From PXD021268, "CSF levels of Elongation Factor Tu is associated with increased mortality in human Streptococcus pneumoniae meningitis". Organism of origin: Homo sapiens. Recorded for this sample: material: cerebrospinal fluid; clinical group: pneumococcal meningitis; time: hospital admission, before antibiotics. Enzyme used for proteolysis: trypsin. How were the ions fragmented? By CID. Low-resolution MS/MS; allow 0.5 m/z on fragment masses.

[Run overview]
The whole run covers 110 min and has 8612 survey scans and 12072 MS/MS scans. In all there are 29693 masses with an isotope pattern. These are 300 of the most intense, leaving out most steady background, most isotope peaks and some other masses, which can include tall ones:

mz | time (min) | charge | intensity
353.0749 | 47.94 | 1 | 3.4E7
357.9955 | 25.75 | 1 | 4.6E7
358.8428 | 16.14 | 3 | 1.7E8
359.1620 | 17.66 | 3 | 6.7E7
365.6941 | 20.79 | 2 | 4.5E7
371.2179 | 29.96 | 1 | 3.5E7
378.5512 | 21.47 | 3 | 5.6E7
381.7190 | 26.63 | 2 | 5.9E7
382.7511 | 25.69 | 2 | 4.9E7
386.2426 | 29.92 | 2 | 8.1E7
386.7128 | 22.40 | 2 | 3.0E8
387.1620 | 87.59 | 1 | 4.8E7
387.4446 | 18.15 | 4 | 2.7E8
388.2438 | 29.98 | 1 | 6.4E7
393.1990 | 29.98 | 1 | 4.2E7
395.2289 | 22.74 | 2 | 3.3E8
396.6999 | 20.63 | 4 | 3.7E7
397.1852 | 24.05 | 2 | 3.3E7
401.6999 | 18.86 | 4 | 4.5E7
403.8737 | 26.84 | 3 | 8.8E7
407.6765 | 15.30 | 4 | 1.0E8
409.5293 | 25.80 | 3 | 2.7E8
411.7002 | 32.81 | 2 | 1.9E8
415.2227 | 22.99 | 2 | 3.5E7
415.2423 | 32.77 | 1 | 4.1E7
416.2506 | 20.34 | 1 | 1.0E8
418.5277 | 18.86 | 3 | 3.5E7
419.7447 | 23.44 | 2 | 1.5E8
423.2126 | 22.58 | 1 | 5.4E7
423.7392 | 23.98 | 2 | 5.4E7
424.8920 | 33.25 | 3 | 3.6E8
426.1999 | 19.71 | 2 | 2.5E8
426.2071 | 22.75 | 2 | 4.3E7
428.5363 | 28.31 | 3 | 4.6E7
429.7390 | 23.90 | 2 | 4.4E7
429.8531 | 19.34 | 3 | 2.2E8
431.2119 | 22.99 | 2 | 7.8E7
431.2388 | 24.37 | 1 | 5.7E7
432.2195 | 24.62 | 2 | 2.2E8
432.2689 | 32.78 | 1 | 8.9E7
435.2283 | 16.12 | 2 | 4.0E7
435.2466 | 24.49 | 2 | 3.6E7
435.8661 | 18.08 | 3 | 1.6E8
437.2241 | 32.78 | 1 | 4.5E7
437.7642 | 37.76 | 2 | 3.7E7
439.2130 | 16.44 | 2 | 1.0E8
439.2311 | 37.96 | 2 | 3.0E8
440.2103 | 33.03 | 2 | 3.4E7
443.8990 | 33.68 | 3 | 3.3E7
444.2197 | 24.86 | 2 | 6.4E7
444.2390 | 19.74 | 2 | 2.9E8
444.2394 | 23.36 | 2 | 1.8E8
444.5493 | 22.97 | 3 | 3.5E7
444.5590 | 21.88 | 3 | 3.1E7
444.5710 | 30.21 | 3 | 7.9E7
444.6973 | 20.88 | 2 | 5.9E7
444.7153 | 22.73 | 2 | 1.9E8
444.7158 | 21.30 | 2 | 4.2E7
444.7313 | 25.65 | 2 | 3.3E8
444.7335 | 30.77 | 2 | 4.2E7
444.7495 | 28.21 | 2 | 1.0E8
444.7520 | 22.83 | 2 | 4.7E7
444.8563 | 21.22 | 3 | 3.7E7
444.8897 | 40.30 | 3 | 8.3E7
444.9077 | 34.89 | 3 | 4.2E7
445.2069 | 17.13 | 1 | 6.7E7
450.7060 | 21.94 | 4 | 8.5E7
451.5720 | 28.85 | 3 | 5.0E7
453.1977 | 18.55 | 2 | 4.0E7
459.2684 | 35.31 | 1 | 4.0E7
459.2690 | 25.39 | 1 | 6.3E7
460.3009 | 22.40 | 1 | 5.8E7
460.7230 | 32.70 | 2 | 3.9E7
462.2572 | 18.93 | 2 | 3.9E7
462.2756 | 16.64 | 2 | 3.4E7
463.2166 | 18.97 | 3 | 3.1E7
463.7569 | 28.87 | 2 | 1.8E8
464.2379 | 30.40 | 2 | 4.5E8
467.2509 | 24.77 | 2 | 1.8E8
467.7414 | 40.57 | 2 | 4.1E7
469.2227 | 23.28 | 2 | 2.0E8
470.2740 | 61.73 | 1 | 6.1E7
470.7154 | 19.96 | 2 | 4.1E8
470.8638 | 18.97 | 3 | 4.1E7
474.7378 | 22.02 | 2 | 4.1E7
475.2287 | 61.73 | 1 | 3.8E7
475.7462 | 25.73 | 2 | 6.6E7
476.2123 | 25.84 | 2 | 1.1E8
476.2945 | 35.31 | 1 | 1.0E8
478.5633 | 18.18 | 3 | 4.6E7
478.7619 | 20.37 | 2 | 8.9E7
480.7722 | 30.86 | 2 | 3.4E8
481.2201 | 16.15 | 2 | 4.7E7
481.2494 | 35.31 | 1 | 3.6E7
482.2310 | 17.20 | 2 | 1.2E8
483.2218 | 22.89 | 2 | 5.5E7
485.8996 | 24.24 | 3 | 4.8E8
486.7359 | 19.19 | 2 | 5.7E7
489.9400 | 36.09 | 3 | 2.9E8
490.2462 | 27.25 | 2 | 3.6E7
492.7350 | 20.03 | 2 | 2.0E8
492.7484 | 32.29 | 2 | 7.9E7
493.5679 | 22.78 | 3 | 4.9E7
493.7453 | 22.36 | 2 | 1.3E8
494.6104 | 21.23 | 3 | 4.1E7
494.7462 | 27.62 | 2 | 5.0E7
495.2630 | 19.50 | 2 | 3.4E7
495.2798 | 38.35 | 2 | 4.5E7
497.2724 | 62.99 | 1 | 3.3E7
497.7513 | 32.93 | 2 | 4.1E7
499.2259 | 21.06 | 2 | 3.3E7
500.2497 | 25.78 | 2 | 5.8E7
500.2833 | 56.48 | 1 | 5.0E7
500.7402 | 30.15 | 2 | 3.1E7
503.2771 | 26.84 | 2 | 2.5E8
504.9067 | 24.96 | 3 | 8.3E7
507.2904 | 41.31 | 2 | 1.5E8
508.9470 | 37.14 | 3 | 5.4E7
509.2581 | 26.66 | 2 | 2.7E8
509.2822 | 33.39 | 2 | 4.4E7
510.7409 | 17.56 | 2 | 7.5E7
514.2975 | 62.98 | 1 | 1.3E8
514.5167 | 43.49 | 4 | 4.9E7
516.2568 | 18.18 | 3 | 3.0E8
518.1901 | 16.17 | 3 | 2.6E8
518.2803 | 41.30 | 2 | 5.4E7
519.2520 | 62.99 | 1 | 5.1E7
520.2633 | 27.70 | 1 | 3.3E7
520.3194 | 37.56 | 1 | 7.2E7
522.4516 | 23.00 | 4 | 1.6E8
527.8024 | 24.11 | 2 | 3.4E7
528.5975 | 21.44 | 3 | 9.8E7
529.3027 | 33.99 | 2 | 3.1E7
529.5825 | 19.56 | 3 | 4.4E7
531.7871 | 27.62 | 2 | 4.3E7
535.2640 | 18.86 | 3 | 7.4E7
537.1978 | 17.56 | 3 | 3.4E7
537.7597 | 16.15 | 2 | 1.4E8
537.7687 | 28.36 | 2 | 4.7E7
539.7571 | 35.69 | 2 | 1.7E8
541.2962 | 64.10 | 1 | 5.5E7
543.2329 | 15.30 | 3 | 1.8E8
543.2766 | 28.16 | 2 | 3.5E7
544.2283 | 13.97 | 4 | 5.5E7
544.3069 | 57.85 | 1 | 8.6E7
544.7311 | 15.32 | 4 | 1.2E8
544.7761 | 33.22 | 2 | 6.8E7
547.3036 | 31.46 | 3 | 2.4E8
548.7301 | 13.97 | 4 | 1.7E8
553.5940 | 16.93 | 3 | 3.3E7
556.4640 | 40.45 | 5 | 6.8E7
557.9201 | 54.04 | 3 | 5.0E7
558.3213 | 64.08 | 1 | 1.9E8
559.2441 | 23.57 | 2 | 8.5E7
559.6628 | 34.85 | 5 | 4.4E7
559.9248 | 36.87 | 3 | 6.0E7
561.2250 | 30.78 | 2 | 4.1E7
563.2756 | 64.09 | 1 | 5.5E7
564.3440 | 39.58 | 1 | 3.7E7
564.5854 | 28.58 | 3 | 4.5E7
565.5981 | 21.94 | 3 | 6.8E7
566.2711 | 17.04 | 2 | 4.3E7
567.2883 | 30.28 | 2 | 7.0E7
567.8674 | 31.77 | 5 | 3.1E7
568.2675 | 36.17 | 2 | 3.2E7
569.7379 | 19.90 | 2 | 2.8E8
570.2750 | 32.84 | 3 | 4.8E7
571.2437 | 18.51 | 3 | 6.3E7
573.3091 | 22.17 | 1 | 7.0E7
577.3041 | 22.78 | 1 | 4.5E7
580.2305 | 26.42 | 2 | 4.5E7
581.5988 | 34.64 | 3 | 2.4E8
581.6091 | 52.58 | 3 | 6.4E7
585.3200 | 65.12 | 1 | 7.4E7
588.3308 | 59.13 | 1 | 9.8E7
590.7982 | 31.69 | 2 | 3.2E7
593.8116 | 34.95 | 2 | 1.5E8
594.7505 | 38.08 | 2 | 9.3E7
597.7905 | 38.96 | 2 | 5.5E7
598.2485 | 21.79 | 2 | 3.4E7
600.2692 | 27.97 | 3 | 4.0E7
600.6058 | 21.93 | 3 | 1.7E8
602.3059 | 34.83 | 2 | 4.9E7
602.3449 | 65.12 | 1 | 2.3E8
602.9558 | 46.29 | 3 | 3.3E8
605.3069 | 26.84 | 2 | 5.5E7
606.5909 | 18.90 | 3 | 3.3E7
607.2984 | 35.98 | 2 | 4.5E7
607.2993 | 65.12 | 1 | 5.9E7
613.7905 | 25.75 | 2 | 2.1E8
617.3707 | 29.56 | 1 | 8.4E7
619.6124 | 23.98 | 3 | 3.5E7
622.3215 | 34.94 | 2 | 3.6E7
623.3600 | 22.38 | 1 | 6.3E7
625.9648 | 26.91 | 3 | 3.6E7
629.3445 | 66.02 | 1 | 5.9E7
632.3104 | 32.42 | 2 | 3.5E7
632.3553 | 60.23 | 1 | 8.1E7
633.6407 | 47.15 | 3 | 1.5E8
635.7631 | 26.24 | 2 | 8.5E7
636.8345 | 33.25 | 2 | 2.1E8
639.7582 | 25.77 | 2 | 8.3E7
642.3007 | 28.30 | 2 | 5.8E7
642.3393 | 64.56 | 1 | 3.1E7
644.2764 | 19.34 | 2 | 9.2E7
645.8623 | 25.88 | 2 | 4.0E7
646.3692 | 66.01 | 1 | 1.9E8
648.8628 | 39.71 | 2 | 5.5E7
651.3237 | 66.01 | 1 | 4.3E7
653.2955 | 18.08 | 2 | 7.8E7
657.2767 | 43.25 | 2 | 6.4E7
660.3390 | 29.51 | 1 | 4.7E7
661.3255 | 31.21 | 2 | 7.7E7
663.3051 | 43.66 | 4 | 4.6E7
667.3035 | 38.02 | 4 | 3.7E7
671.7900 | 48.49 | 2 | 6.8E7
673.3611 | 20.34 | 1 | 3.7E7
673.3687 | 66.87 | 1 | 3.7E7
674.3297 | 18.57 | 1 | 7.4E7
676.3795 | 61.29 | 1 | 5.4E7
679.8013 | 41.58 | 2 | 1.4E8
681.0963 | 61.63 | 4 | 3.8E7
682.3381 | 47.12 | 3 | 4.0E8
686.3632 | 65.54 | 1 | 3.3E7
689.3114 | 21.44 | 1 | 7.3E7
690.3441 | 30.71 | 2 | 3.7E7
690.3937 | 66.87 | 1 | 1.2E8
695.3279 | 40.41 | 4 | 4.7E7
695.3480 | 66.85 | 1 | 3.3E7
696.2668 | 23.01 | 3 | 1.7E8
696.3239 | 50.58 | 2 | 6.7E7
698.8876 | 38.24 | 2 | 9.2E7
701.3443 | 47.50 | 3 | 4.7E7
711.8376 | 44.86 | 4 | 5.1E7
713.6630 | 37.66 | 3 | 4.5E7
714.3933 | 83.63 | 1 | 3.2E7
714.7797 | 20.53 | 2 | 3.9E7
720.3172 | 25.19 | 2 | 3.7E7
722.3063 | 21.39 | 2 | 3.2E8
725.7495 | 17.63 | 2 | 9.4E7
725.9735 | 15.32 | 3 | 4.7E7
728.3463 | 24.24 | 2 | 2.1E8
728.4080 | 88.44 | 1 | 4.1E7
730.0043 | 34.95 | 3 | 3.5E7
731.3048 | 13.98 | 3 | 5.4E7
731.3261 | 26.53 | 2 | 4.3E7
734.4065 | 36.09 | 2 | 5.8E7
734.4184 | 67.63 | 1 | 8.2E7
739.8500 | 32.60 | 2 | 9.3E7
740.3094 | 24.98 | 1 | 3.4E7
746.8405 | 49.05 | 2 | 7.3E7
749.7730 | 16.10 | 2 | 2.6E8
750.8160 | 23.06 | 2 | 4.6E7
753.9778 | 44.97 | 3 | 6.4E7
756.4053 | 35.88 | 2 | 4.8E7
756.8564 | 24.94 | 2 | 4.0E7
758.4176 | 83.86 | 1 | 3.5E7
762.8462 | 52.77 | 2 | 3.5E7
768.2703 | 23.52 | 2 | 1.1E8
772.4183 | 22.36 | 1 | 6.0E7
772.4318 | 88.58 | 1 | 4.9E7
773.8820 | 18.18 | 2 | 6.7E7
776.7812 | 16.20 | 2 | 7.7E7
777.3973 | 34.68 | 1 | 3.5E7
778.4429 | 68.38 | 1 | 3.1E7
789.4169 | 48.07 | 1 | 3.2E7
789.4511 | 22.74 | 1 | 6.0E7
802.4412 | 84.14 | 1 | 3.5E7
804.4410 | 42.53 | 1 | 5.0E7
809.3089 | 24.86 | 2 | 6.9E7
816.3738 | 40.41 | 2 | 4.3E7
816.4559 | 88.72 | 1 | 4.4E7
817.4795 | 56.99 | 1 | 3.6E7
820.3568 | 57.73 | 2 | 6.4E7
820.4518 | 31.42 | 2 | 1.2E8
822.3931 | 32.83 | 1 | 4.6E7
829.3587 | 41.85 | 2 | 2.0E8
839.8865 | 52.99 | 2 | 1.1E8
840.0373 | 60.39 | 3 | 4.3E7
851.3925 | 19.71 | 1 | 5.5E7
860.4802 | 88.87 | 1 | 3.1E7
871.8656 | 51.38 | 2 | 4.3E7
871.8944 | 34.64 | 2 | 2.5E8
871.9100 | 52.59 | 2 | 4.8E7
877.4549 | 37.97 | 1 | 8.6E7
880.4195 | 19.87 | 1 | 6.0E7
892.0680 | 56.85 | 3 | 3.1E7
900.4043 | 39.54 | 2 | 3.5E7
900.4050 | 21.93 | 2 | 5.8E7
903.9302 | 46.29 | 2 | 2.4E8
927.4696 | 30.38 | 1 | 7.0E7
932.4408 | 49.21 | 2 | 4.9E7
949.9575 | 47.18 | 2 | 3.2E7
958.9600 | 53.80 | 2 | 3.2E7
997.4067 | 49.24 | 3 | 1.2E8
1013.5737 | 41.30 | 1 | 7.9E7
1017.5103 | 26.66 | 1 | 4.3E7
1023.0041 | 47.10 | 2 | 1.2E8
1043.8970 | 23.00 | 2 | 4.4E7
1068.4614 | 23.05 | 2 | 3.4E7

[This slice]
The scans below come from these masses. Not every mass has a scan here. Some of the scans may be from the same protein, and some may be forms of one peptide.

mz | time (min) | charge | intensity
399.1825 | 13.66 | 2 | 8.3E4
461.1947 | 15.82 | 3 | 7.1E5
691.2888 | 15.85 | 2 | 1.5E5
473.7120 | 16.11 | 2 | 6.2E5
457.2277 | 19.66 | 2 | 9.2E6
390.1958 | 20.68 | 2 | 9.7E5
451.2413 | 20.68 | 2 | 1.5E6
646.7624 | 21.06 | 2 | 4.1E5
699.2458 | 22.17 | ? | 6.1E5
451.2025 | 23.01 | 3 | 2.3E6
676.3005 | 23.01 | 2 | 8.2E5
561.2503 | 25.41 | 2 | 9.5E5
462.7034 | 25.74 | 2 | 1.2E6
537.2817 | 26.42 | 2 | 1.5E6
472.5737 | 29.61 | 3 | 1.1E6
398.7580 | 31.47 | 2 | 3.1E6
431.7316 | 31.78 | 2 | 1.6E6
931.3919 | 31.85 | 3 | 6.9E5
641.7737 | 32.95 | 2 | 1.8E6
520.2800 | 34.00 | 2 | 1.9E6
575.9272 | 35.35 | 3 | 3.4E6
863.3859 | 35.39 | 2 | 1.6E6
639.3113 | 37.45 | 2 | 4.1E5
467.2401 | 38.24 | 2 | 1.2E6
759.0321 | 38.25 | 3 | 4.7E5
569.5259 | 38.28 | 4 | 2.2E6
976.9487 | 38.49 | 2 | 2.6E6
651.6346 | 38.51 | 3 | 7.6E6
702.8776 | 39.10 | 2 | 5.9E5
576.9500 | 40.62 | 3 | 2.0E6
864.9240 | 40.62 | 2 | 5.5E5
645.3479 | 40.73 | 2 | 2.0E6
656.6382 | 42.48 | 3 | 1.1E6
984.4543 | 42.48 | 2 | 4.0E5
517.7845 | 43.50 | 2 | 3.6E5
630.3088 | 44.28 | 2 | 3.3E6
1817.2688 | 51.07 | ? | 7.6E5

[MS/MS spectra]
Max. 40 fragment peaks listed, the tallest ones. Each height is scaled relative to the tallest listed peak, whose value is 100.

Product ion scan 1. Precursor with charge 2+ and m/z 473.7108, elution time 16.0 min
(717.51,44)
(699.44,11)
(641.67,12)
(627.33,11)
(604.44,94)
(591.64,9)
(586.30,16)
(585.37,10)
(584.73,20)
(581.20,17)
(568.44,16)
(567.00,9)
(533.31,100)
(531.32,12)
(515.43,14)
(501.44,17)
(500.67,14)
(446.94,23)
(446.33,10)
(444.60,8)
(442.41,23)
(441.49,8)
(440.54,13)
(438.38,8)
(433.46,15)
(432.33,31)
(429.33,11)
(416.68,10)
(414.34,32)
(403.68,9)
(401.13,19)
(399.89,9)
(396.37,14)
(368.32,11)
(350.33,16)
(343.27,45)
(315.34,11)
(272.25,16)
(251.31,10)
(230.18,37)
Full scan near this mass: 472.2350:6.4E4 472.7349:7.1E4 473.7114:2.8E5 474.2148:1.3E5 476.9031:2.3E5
Top hit: (+57.02)-GDLATC(+57.02)PR
Probability: 0.90
From: Resistin (RETN, Q9HD89)
Fragment matches:
230.18,b2
272.25,y2
315.34,a3
343.27,b3
396.37,b4-H2O
414.34,b4 or y3-H2O
432.33,y3
515.43,b5
533.31,y4
604.44,y5
699.44,y6-H2O
717.51,y6

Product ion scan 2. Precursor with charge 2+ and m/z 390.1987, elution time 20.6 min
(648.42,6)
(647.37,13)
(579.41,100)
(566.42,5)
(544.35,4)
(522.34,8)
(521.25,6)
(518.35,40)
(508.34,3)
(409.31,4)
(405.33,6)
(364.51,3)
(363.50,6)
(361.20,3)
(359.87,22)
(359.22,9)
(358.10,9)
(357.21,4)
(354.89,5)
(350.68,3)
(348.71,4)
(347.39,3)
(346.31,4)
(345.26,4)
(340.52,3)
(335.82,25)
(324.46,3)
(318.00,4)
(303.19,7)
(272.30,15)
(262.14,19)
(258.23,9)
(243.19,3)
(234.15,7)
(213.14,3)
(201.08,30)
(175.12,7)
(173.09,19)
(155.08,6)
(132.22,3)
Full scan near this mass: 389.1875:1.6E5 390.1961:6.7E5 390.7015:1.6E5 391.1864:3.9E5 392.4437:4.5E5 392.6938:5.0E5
Top hit: AEGYLAR
Probability: 0.25
Lower-ranked matches: AEGFISR 0.20; VTGPYSR 0.15
More than one sequence is compatible with the scan.
Fragment matches, assuming the first:
173.09,a2
175.12,y1
201.08,b2
258.23,b3
262.14,y4++
359.22,y3
522.34,y4
579.41,y5

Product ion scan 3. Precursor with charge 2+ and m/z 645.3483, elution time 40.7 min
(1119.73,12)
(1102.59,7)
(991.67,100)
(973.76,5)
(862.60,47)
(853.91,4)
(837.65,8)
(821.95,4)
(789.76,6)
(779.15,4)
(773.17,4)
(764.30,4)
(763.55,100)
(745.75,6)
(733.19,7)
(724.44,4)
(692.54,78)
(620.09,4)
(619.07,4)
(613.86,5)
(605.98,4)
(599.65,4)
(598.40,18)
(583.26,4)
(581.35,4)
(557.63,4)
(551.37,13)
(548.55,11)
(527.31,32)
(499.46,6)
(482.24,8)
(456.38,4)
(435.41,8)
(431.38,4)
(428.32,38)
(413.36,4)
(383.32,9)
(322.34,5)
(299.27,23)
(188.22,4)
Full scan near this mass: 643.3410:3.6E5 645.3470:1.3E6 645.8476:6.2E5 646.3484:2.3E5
Top hit: (+57.02)-IQEVAGSLIFR
Probability: 0.85
From: Resistin (RETN, Q9HD89)
Fragment matches:
299.27,b2
322.34,y2
428.32,b3
435.41,y3
499.46,a4
527.31,b4
548.55,y4
551.37,y10-H2O++
581.35,b5-NH3
598.40,b5
692.54,y6
724.44,b7-H2O
763.55,y7
837.65,b8-H2O
862.60,y8
973.76,y9-H2O
991.67,y9
1102.59,y10-NH3
1119.73,y10

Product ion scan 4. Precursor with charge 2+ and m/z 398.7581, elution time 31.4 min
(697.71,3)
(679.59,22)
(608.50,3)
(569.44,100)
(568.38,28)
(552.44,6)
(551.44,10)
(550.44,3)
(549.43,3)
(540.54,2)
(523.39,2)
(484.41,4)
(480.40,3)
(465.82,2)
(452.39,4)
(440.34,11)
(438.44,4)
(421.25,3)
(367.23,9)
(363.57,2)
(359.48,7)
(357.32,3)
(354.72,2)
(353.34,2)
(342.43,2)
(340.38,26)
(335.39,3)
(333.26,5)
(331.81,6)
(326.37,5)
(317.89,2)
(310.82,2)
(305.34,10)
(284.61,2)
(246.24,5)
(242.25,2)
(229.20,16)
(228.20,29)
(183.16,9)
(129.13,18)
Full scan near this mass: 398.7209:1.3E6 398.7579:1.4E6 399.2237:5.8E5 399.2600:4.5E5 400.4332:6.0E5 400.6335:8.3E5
Top hit: VKPLLQV
Probability: 0.98
From: Myosin-9 (MYH9, P35579) (or a close relative)
Fragment matches:
228.20,b2 or y2-H2O
246.24,y2
438.44,b4
551.44,b5
569.44,y5
679.59,b6

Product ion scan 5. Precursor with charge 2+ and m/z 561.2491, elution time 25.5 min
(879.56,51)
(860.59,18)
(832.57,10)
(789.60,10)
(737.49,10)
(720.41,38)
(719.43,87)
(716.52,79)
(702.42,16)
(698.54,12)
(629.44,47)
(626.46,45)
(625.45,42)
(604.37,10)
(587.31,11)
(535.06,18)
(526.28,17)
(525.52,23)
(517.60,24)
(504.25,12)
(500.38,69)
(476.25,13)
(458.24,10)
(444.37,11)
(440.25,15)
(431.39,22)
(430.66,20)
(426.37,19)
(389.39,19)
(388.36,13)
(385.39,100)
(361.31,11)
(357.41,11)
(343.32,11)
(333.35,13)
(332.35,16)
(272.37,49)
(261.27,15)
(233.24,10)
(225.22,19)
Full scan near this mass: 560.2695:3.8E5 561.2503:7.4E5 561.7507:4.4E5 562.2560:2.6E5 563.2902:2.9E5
Top hit: QNYSEDLPR
Probability: 0.99
From: Matrix metalloproteinase-9 (MMP9, P14780)
Fragment matches:
225.22,b2-H2O
272.37,y2
385.39,y3
388.36,b3-H2O
476.25,b4-NH3
500.38,y4
604.37,b5-H2O
629.44,y5
716.52,y6
719.43,b6-H2O
720.41,b6-H2O M+1
737.49,b6
879.56,y7

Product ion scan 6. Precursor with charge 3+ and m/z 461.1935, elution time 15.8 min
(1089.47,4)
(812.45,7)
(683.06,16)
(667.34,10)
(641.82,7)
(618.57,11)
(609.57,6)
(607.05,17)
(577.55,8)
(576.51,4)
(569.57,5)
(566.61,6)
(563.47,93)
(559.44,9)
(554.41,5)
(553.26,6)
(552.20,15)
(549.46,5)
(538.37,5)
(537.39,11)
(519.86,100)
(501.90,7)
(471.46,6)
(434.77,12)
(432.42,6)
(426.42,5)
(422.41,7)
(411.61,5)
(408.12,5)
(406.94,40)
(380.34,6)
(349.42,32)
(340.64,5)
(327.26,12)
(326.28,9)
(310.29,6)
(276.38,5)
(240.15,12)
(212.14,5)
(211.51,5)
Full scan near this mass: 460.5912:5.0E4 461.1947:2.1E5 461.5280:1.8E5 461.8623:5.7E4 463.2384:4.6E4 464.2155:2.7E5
Top hit: QQSPEDC(+57.02)DFKK
Probability: 0.99
From: Cathelicidin antimicrobial peptide (CAMP, P49913)
Fragment matches:
240.15,b2-NH3
326.28,b3-H2O
327.26,b3-NH3
349.42,y5++
406.94,y6++
422.41,y3
471.46,y7++
519.86,y8++
537.39,y4
538.37,y4 M+1
552.20,b5-H2O
563.47,y9++
618.57,b10++ or y10-H2O++
667.34,b6-H2O
812.45,y6
1089.47,b9-H2O

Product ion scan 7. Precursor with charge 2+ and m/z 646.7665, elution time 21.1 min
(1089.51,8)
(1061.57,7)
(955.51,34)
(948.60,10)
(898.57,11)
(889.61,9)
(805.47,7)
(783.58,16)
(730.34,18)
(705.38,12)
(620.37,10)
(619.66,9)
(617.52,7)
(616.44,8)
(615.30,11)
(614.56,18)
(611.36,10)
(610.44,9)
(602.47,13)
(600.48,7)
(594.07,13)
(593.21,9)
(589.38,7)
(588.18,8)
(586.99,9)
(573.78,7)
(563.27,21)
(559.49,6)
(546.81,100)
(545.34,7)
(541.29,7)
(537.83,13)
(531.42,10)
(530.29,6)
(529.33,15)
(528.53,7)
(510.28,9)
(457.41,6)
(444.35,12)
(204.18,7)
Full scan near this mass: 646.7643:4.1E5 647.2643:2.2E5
Top hit: AEHGDGYPFDGK
Probability: 0.99
From: Matrix metalloproteinase-9 (MMP9, P14780)
Fragment matches:
204.18,y2
510.28,b5
537.83,y10-H2O++
546.81,y10++
563.27,y5
573.78,b11++
602.47,y11-H2O++
611.36,y11++
730.34,b7
783.58,y7
898.57,y8
955.51,y9
1061.57,a10
1089.51,b10

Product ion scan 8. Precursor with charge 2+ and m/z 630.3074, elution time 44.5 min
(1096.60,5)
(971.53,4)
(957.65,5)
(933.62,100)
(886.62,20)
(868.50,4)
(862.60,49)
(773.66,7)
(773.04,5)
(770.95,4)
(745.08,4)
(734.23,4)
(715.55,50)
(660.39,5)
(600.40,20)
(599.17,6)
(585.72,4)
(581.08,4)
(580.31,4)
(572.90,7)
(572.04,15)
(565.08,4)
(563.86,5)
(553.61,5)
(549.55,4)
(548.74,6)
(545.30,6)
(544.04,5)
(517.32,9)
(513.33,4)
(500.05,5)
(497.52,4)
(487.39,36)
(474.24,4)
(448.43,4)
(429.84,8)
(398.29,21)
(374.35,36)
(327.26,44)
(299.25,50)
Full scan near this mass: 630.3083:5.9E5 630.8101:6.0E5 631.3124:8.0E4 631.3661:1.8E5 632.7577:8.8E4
Top hit: YYAFDLIAQR
Probability: 0.99
From: Neutrophil collagenase (MMP8, P22894)
Fragment matches:
299.25,a2
327.26,b2
374.35,y3
398.29,b3
487.39,y4
517.32,a4
545.30,b4
600.40,y5
660.39,b5
715.55,y6
862.60,y7
868.50,b7-H2O
886.62,b7
933.62,y8
957.65,b8
1096.60,y9

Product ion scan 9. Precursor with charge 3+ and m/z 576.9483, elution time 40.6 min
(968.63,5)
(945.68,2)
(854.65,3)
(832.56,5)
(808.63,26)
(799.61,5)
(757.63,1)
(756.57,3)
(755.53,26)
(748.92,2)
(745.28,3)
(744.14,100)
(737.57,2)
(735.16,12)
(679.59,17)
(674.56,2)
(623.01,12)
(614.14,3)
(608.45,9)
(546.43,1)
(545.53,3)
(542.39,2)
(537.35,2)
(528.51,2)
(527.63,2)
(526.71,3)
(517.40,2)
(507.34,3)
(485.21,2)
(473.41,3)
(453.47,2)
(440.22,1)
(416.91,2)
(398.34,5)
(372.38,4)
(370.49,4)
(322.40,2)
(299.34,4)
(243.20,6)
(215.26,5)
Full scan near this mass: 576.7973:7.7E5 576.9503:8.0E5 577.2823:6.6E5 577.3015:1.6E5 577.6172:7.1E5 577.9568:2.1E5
Top hit: IEEIEGLISAHDQFK
Probability: 0.99
From: Alpha-actinin-4 (ACTN4, O43707)
Fragment matches:
215.26,a2
243.20,b2
372.38,b3
416.91,y7++
473.41,y8++
528.51,b10++
623.01,y11++
674.56,y5
679.59,y12++
735.16,y13-H2O++
744.14,y13++
799.61,y14-H2O++
808.63,y14++
832.56,y7

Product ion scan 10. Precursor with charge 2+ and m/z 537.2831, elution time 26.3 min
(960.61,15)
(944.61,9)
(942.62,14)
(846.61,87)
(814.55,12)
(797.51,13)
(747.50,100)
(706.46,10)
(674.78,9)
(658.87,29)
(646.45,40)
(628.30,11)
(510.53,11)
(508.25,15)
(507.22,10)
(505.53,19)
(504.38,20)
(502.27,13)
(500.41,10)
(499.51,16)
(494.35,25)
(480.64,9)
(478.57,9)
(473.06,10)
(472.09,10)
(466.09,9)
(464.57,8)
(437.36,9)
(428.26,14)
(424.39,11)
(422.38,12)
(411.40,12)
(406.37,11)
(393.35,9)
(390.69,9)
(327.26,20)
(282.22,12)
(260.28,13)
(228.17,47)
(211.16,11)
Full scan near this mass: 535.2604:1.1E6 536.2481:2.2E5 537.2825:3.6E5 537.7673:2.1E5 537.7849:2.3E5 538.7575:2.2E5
Top hit: LNVTEQEKI
Probability: 0.99
From: Alpha-enolase (ENO1, P06733)
Fragment matches:
211.16,b2-NH3
228.17,b2
260.28,y2
327.26,b3
411.40,b4-NH3
428.26,b4
472.09,b8++ or y8-H2O++
646.45,y5
747.50,y6
797.51,b7-NH3
814.55,b7
846.61,y7
942.62,b8
960.61,y8

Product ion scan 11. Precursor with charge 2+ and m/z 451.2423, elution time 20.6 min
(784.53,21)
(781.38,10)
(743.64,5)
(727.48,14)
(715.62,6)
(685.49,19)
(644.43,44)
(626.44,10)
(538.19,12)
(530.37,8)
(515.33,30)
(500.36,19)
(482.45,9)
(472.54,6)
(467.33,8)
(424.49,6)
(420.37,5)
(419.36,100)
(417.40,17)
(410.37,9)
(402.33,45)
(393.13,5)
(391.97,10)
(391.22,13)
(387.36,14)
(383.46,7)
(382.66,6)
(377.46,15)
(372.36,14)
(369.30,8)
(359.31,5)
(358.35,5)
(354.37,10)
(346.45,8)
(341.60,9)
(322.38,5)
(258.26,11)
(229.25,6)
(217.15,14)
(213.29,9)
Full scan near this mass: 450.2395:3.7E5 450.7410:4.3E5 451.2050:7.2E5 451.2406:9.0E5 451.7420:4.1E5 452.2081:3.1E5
Top hit: TGVELGKPT
Probability: 0.99
From: Filamin-A (FLNA, P21333)
Fragment matches:
217.15,y2
258.26,b3
369.30,b4-H2O
372.36,y7++
387.36,b4
391.97,b8++ or y8-H2O++
402.33,y4
500.36,b5
515.33,y5
626.44,y6-H2O
644.43,y6
685.49,b7
743.64,y7

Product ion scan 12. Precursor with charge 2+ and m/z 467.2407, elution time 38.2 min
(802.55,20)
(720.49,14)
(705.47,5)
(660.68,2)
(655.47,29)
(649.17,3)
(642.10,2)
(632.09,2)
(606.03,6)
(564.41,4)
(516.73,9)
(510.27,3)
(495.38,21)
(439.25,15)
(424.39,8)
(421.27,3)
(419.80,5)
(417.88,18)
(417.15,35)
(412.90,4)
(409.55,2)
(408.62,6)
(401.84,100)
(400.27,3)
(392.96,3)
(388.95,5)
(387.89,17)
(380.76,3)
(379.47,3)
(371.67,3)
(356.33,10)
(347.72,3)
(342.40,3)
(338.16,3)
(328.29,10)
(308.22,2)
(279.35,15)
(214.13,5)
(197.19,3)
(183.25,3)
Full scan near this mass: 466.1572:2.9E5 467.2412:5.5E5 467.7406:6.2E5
Top hit: GRPLAC(+57.02)FL
Probability: 0.99
From: Galectin-10 (CLC, Q05315)
Fragment matches:
197.19,b2-NH3
214.13,b2
279.35,y2
328.29,b6++
401.84,b7++
421.27,y3-H2O
424.39,b4
439.25,y3
495.38,b5
510.27,y4
655.47,b6
720.49,y6
802.55,b7

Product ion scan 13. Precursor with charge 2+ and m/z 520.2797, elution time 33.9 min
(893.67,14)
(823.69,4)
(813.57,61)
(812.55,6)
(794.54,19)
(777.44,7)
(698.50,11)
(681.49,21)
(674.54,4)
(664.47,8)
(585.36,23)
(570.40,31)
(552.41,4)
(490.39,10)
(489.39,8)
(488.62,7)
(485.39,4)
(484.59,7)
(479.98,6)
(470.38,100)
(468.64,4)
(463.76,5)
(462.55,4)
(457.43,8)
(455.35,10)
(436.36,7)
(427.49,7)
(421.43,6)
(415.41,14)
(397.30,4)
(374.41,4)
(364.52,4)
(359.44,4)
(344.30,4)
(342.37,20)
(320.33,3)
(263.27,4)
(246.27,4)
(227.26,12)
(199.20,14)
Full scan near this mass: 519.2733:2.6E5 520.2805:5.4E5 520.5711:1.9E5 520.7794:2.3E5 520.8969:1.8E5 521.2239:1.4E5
Top hit: LLDLDPRPT
Probability: 0.99
From: Cathelicidin antimicrobial peptide (CAMP, P49913)
Fragment matches:
199.20,a2 or y2-H2O
227.26,b2
342.37,b3
455.35,b4
470.38,y4
552.41,b5-H2O
570.40,b5
585.36,y5
681.49,y6-NH3
698.50,y6
813.57,y7
823.69,b7

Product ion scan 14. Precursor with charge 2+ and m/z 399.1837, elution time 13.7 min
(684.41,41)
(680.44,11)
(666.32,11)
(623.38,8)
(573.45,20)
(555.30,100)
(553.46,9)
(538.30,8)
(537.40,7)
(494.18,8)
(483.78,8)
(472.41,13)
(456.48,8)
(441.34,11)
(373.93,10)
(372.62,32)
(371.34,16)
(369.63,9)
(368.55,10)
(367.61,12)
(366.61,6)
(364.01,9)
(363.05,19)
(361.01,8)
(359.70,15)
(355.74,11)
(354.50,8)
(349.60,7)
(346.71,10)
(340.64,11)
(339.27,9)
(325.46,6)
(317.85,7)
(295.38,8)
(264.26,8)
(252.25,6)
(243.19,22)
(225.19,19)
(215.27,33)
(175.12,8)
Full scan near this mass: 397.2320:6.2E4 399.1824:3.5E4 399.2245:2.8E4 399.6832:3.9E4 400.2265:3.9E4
Top hit: IENHEGV
Probability: 0.99
From: Pyruvate kinase PKM (PKM, P14618) (or a close relative)
Fragment matches:
175.12,y2
215.27,a2
225.19,b2-H2O
243.19,b2
339.27,b3-H2O
441.34,y4
494.18,b4
537.40,y5-H2O
538.30,y5-NH3
555.30,y5
623.38,b5
680.44,b6
684.41,y6

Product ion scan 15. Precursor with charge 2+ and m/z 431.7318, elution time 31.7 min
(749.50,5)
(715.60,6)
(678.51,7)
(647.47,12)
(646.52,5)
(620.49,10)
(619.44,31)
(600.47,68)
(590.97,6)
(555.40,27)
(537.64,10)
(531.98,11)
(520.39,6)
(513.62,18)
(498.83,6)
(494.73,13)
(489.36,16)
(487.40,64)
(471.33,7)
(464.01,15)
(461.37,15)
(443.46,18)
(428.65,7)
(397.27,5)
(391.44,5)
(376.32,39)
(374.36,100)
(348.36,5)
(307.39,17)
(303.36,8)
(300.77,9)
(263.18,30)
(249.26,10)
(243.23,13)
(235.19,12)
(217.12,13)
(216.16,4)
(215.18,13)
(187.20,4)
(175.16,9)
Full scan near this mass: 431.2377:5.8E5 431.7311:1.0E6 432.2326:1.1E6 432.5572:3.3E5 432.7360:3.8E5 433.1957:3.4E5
Compared with scan 8, this peptide measures about 397.15 Da lighter. The peaks in common include scan 8's y3, y4, y5 and y6. Shifted by that mass: scan 8's b5 to 263.18 (b2 here), b7 to 489.36 (b4 here).
Top hit: FDLIAQR
Probability: 0.99
From: Neutrophil collagenase (MMP8, P22894)
Fragment matches:
175.16,y1
235.19,a2
263.18,b2
300.77,y5++
303.36,y2
348.36,a3
374.36,y3
376.32,b3
461.37,a4
471.33,b4-H2O
487.40,y4
489.36,b4
600.47,y5
715.60,y6

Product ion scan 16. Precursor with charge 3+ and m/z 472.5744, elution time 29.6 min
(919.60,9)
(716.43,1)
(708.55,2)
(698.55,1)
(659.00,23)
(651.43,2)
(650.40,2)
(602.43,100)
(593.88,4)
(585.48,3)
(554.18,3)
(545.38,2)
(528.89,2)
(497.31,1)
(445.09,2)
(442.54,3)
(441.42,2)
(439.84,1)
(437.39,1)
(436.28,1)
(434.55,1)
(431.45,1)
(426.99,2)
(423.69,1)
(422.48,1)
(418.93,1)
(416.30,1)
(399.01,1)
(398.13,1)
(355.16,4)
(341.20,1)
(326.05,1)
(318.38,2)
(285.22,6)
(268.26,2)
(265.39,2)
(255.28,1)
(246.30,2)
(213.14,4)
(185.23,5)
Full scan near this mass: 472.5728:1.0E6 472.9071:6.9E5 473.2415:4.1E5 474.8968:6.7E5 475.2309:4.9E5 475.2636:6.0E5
Top hit: VLFHPNYNINGK
Probability: 0.99
From: Complement factor B (CFB, P00751)
Fragment matches:
185.23,a2
213.14,b2
528.89,y9++
545.38,y5
602.43,y10++
659.00,y11++
919.60,y8

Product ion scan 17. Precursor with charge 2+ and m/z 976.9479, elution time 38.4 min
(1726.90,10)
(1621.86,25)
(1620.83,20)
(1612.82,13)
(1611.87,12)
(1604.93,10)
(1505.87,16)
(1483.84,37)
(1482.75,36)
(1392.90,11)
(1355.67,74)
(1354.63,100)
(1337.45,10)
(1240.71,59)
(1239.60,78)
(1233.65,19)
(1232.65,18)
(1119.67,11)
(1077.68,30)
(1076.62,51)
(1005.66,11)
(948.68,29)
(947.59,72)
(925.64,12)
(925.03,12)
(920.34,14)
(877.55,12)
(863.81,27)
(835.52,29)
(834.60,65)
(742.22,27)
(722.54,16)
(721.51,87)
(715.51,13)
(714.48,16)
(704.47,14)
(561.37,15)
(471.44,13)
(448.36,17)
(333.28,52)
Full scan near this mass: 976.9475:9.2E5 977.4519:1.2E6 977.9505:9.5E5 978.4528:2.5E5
Top hit: NLNEKDYELLC(+57.02)LDGTR
Probability: 0.99
From: Serotransferrin (TF, P02787)
Fragment matches:
333.28,y3
448.36,y4
471.44,b4
561.37,y5
704.47,y6-NH3
714.48,b6
721.51,y6
722.54,y6 M+1
742.22,y12++
834.60,y7
835.52,y7 M+1
863.81,y14++
877.55,b7
920.34,y15++
947.59,y8
948.68,y8 M+1
1076.62,y9
1077.68,y9 M+1
1119.67,b9
1232.65,b10
1239.60,y10
1240.71,y10 M+1
1354.63,y11
1355.67,y11 M+1
1392.90,b11
1482.75,y12
1483.84,y12 M+1
1505.87,b12
1611.87,y13
1612.82,y13 M+1
1620.83,b13

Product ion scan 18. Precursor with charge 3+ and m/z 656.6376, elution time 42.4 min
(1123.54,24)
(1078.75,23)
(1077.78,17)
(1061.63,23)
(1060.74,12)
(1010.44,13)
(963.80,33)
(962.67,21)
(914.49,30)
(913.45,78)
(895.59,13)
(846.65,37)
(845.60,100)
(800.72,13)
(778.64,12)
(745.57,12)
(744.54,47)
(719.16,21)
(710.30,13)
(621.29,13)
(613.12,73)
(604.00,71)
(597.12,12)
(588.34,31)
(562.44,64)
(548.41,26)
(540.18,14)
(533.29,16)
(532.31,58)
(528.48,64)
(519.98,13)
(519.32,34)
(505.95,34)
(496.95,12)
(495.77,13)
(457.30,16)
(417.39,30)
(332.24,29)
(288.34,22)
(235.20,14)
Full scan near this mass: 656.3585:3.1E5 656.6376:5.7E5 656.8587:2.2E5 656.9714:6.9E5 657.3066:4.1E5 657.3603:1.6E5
Top hit: DGLHNM(+15.99)GGDPITVIDEIR
Probability: 0.90
From: Complement factor B (CFB, P00751)
Fragment matches:
288.34,y2
417.39,y3
457.30,b9++
505.95,b10++
519.32,b5-H2O
528.48,y9++
532.31,y4
533.29,y4 M+1
562.44,b11++
604.00,b12-H2O++
613.12,b12++
719.16,b14++
744.54,y6
745.57,y6 M+1
845.60,y7
846.65,y7 M+1
913.45,b9
914.49,b9 M+1
1010.44,b10
1123.54,b11

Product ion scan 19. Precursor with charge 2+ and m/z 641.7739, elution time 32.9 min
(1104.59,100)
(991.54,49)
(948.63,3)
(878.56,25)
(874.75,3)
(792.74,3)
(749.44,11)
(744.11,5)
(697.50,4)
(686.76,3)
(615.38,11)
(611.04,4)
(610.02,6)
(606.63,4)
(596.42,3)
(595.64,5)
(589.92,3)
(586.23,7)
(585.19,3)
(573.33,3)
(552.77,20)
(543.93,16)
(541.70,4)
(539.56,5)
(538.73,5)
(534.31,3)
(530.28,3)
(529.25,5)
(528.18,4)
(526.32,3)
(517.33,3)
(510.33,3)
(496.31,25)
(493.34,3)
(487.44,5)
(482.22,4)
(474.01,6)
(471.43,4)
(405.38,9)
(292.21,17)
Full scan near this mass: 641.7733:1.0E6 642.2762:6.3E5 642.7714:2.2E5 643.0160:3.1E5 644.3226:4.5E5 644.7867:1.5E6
Top hit: ADRDQYELLC(+57.02)
Probability: 0.99
From: Serotransferrin (TF, P02787)
Fragment matches:
292.21,y2
405.38,y3
496.31,b8++
534.31,y4
543.93,b9-H2O++
552.77,b9++
586.23,b5
697.50,y5
749.44,b6
878.56,b7
991.54,b8
1104.59,b9

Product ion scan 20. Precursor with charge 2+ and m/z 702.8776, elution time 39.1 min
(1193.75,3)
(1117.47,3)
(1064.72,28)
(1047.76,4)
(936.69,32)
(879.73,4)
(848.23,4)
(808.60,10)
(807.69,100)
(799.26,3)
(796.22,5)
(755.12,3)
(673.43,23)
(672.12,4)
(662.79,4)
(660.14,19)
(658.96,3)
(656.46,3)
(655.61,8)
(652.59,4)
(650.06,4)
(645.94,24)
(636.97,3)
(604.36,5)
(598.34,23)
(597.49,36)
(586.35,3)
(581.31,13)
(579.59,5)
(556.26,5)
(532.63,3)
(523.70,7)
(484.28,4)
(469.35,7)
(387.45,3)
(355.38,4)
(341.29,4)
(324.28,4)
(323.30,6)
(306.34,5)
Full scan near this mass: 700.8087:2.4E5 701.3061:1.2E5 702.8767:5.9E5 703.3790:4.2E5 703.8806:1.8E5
Top hit: NPEQEPIPIVLR
Probability: 0.99
From: Rho GTPase-activating protein 1 (ARHGAP1, Q07960)
Fragment matches:
323.30,b3-H2O
341.29,b3
387.45,y3
469.35,b4
579.59,y5-H2O
581.31,b5-NH3
597.49,y5
598.34,b5
636.97,y11-H2O++
645.94,y11++
807.69,y7
808.60,y7 M+1
936.69,y8
1047.76,y9-NH3
1064.72,y9
1193.75,y10

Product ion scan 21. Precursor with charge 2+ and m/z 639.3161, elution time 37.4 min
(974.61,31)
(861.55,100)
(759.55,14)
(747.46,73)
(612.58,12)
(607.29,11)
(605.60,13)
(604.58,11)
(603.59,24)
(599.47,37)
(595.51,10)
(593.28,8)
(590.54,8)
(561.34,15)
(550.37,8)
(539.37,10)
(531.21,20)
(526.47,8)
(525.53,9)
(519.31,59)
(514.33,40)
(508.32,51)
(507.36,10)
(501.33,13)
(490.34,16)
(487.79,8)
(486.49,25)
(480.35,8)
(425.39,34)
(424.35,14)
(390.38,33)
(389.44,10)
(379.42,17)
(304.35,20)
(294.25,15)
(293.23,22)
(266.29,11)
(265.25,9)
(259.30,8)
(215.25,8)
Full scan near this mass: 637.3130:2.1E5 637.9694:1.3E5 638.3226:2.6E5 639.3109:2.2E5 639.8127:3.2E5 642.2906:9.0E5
Top hit: VGFLNIDESQR
Probability: 0.90
From: Rho GTPase-activating protein 1 (ARHGAP1, Q07960)
Fragment matches:
304.35,b3
389.44,a4
390.38,y3
487.79,y8++
501.33,y4-H2O
519.31,y4
561.34,y9++
747.46,y6
759.55,b7
861.55,y7
974.61,y8

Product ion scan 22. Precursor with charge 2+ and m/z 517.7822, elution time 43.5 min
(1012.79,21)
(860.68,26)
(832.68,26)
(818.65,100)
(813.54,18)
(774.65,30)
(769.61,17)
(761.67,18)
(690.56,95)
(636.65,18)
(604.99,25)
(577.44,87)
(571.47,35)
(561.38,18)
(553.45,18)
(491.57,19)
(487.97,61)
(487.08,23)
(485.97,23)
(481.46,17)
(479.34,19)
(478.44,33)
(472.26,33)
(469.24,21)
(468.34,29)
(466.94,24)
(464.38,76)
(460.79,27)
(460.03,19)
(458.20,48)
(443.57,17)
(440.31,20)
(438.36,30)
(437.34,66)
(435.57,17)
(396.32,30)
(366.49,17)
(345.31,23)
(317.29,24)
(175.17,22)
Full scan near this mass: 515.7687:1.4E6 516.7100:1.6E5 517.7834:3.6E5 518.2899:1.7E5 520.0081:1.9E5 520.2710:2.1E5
Top hit: DTGALLFIGK
Probability: 0.99
From: Pigment epithelium-derived factor (SERPINF1, P36955)
Fragment matches:
317.29,y3
345.31,b4
440.31,b5-H2O
458.20,b5
464.38,y4
553.45,b6-H2O
571.47,b6
577.44,y5
690.56,y6
761.67,y7
813.54,b8-H2O
818.65,y8

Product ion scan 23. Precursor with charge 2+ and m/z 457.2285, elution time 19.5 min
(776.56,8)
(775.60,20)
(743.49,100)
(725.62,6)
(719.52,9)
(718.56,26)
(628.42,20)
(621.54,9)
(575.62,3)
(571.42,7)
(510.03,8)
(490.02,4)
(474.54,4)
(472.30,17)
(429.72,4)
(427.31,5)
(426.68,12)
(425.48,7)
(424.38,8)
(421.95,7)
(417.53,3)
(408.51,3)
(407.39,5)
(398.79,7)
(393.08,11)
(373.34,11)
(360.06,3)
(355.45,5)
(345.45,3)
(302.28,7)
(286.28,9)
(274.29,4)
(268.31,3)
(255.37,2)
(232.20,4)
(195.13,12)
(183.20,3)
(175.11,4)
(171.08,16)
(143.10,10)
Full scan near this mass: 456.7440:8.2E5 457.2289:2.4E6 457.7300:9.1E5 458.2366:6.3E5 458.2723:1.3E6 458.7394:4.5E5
Top hit: AVDGEPLGR
Probability: 0.99
From: Peptidyl-prolyl cis-trans isomerase A (PPIA, P62937)
Fragment matches:
143.10,a2
171.08,b2
175.11,y1
232.20,y2
268.31,b3-H2O
286.28,b3 or y5++
345.45,y3
421.95,y8++
424.38,y4-H2O
472.30,b5
571.42,y5
628.42,y6
743.49,y7

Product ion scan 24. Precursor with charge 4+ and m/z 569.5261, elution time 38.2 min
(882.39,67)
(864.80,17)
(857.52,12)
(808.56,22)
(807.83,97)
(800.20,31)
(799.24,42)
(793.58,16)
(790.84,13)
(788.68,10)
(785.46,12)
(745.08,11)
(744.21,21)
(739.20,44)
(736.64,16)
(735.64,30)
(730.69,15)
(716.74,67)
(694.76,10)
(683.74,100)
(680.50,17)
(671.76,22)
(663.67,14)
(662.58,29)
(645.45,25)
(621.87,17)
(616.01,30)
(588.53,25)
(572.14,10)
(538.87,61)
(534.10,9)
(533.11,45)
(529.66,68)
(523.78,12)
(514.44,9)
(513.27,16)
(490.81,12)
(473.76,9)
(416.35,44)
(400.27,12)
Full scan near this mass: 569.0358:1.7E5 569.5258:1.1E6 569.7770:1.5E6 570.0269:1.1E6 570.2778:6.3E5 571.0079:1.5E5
Top hit: KVDAVFQQEHFFHVFSGPR
Probability: 0.99
From: Neutrophil collagenase (MMP8, P22894)
Fragment matches:
400.27,y7++
416.35,y4
513.27,b5
588.53,y14+++
616.01,y10++
662.58,y6
663.67,y6 M+1
680.50,y11++
683.74,y17+++
716.74,y18+++
739.20,b12++
799.24,y7
807.83,b13++
808.56,y13++
882.39,y14++

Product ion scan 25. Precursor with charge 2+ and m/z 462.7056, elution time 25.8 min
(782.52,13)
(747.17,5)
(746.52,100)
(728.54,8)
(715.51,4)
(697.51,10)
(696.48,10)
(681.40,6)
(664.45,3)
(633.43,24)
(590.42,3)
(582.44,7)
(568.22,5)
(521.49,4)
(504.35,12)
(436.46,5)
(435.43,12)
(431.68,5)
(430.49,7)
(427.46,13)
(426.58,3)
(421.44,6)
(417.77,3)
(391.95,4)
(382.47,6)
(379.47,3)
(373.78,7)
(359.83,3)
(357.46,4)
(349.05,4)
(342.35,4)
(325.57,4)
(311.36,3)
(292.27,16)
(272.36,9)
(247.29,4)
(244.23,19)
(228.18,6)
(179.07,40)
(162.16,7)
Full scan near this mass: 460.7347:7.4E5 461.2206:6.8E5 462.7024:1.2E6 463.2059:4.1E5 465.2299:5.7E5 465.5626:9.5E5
Top hit: ARFEELC(+57.02)
Probability: 0.98
From: Heat shock 70 kDa protein 1A (HSPA1A, P0DMV8) (or a close relative)
Fragment matches:
179.07,y1
228.18,b2
292.27,y2
357.46,b3-H2O
421.44,y3
427.46,y6++
504.35,b4
633.43,b5
697.51,y5
728.54,b6-H2O
746.52,b6

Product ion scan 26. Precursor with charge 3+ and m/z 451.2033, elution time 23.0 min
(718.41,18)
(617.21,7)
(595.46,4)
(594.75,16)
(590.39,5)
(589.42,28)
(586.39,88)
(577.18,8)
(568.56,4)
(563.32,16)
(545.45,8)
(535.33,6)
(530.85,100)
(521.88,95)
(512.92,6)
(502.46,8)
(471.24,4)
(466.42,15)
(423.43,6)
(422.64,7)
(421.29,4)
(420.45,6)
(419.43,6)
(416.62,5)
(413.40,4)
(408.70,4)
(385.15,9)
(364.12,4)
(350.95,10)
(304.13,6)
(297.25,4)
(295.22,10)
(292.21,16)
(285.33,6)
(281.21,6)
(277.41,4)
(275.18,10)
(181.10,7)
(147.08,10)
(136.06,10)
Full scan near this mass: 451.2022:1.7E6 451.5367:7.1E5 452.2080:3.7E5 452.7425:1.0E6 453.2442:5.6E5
Top hit: YQEGGVESAFHK
Probability: 0.99
From: Macrophage-capping protein (CAPG, P40121)
Fragment matches:
147.08,y1
275.18,b2-NH3
292.21,b2
295.22,y5++
350.95,y6-H2O++
413.40,y3-H2O
466.42,y9++
502.46,y4
521.88,y10-H2O++
530.85,y10++
535.33,b5
589.42,y5
590.39,y5 M+1
718.41,y6

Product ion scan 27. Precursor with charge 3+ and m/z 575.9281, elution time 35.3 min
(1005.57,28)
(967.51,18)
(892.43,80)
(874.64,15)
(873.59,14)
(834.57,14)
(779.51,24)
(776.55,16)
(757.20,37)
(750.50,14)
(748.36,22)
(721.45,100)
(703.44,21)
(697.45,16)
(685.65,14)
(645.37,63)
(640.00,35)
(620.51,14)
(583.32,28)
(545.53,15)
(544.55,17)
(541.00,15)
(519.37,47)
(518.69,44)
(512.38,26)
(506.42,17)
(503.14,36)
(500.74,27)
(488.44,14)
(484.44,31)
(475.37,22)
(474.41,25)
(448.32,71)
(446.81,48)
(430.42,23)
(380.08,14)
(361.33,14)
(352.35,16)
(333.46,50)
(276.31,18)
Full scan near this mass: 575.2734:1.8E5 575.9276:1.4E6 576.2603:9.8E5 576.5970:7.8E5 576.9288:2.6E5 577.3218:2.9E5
Relative to scan 17, the neutral mass is about 227.12 Da lighter. Shared peaks include scan 17's y3, y4, y6 and y7. Moved by the same mass: scan 17's b9 to 892.43 (b7 here), b10 to 1005.57 (b8 here).
Top hit: NEKDYELLC(+57.02)LDGTR
Probability: 0.99
From: Serotransferrin (TF, P02787)
Fragment matches:
276.31,y2
333.46,y3
361.33,y6++
446.81,b7++
448.32,y4
474.41,y8++
503.14,b8++
583.32,b9++
620.51,y10++
640.00,b10++
697.45,b11++
703.44,y6-H2O
721.45,y6
776.55,b13++
779.51,b6
834.57,y7
892.43,b7
1005.57,b8

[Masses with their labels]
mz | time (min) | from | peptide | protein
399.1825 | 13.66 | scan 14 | IENHEGV | PKM (or a close relative)
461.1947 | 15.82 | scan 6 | QQSPEDC(+57.02)DFKK | CAMP
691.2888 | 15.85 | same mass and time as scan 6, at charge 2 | QQSPEDC(+57.02)DFKK | CAMP
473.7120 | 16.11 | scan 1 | (+57.02)-GDLATC(+57.02)PR | RETN
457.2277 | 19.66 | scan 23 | AVDGEPLGR | PPIA
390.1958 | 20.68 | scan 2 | AEGYLAR (only a guess) | -
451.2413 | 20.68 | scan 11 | TGVELGKPT | FLNA
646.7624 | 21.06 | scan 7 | AEHGDGYPFDGK | MMP9
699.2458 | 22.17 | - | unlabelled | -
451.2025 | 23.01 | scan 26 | YQEGGVESAFHK | CAPG
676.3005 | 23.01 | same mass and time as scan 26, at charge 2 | YQEGGVESAFHK | CAPG
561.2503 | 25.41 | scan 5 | QNYSEDLPR | MMP9
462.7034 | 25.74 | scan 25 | ARFEELC(+57.02) | HSPA1A (or a close relative)
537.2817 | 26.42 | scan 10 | LNVTEQEKI | ENO1
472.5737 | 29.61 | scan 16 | VLFHPNYNINGK | CFB
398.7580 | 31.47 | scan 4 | VKPLLQV | MYH9 (or a close relative)
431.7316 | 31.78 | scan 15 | FDLIAQR | MMP8
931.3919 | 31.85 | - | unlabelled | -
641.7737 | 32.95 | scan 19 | ADRDQYELLC(+57.02) | TF
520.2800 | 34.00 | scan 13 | LLDLDPRPT | CAMP
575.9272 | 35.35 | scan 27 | NEKDYELLC(+57.02)LDGTR | TF
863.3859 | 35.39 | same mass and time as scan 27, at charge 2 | NEKDYELLC(+57.02)LDGTR | TF
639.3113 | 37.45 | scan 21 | VGFLNIDESQR | ARHGAP1
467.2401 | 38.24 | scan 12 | GRPLAC(+57.02)FL | CLC
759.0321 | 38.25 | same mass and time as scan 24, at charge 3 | KVDAVFQQEHFFHVFSGPR | MMP8
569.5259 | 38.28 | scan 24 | KVDAVFQQEHFFHVFSGPR | MMP8
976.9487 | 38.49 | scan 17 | NLNEKDYELLC(+57.02)LDGTR | TF
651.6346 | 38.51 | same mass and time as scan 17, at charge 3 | NLNEKDYELLC(+57.02)LDGTR | TF
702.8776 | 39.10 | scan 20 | NPEQEPIPIVLR | ARHGAP1
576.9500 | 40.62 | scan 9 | IEEIEGLISAHDQFK | ACTN4
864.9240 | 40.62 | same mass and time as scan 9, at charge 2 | IEEIEGLISAHDQFK | ACTN4
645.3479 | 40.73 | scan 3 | (+57.02)-IQEVAGSLIFR | RETN
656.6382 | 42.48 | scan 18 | DGLHNM(+15.99)GGDPITVIDEIR | CFB
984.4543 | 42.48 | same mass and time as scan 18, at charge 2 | DGLHNM(+15.99)GGDPITVIDEIR | CFB
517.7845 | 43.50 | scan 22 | DTGALLFIGK | SERPINF1
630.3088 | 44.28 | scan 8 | YYAFDLIAQR | MMP8
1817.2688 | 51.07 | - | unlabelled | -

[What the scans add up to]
- Scans 1 and 3: 2 peptides of Resistin (RETN, Q9HD89). These scans cover residues 32-42 and 58-65 of its 108 residues.
- Scans 5 and 7: 2 peptides of Matrix metalloproteinase-9 (MMP9, P14780). These scans cover residues 126-134 and 173-184 of its 707 residues.
- Scans 6 and 13: 2 peptides of Cathelicidin antimicrobial peptide (CAMP, P49913). These scans cover residues 58-66 and 91-101 of its 170 residues.
- Scans 8, 15 and 24: 3 peptides of Neutrophil collagenase (MMP8, P22894). These scans cover residues 423-451 of its 467 residues.
- Scans 16 and 18: 2 peptides of Complement factor B (CFB, P00751). These scans cover residues 389-406 and 553-564 of its 764 residues.
- Scans 17, 19 and 27: 3 peptides of Serotransferrin (TF, P02787). These scans cover residues 237-246 and 572-587 of its 698 residues.
- Scans 20 and 21: 2 peptides of Rho GTPase-activating protein 1 (ARHGAP1, Q07960). These scans cover residues 253-264 and 339-349 of its 439 residues.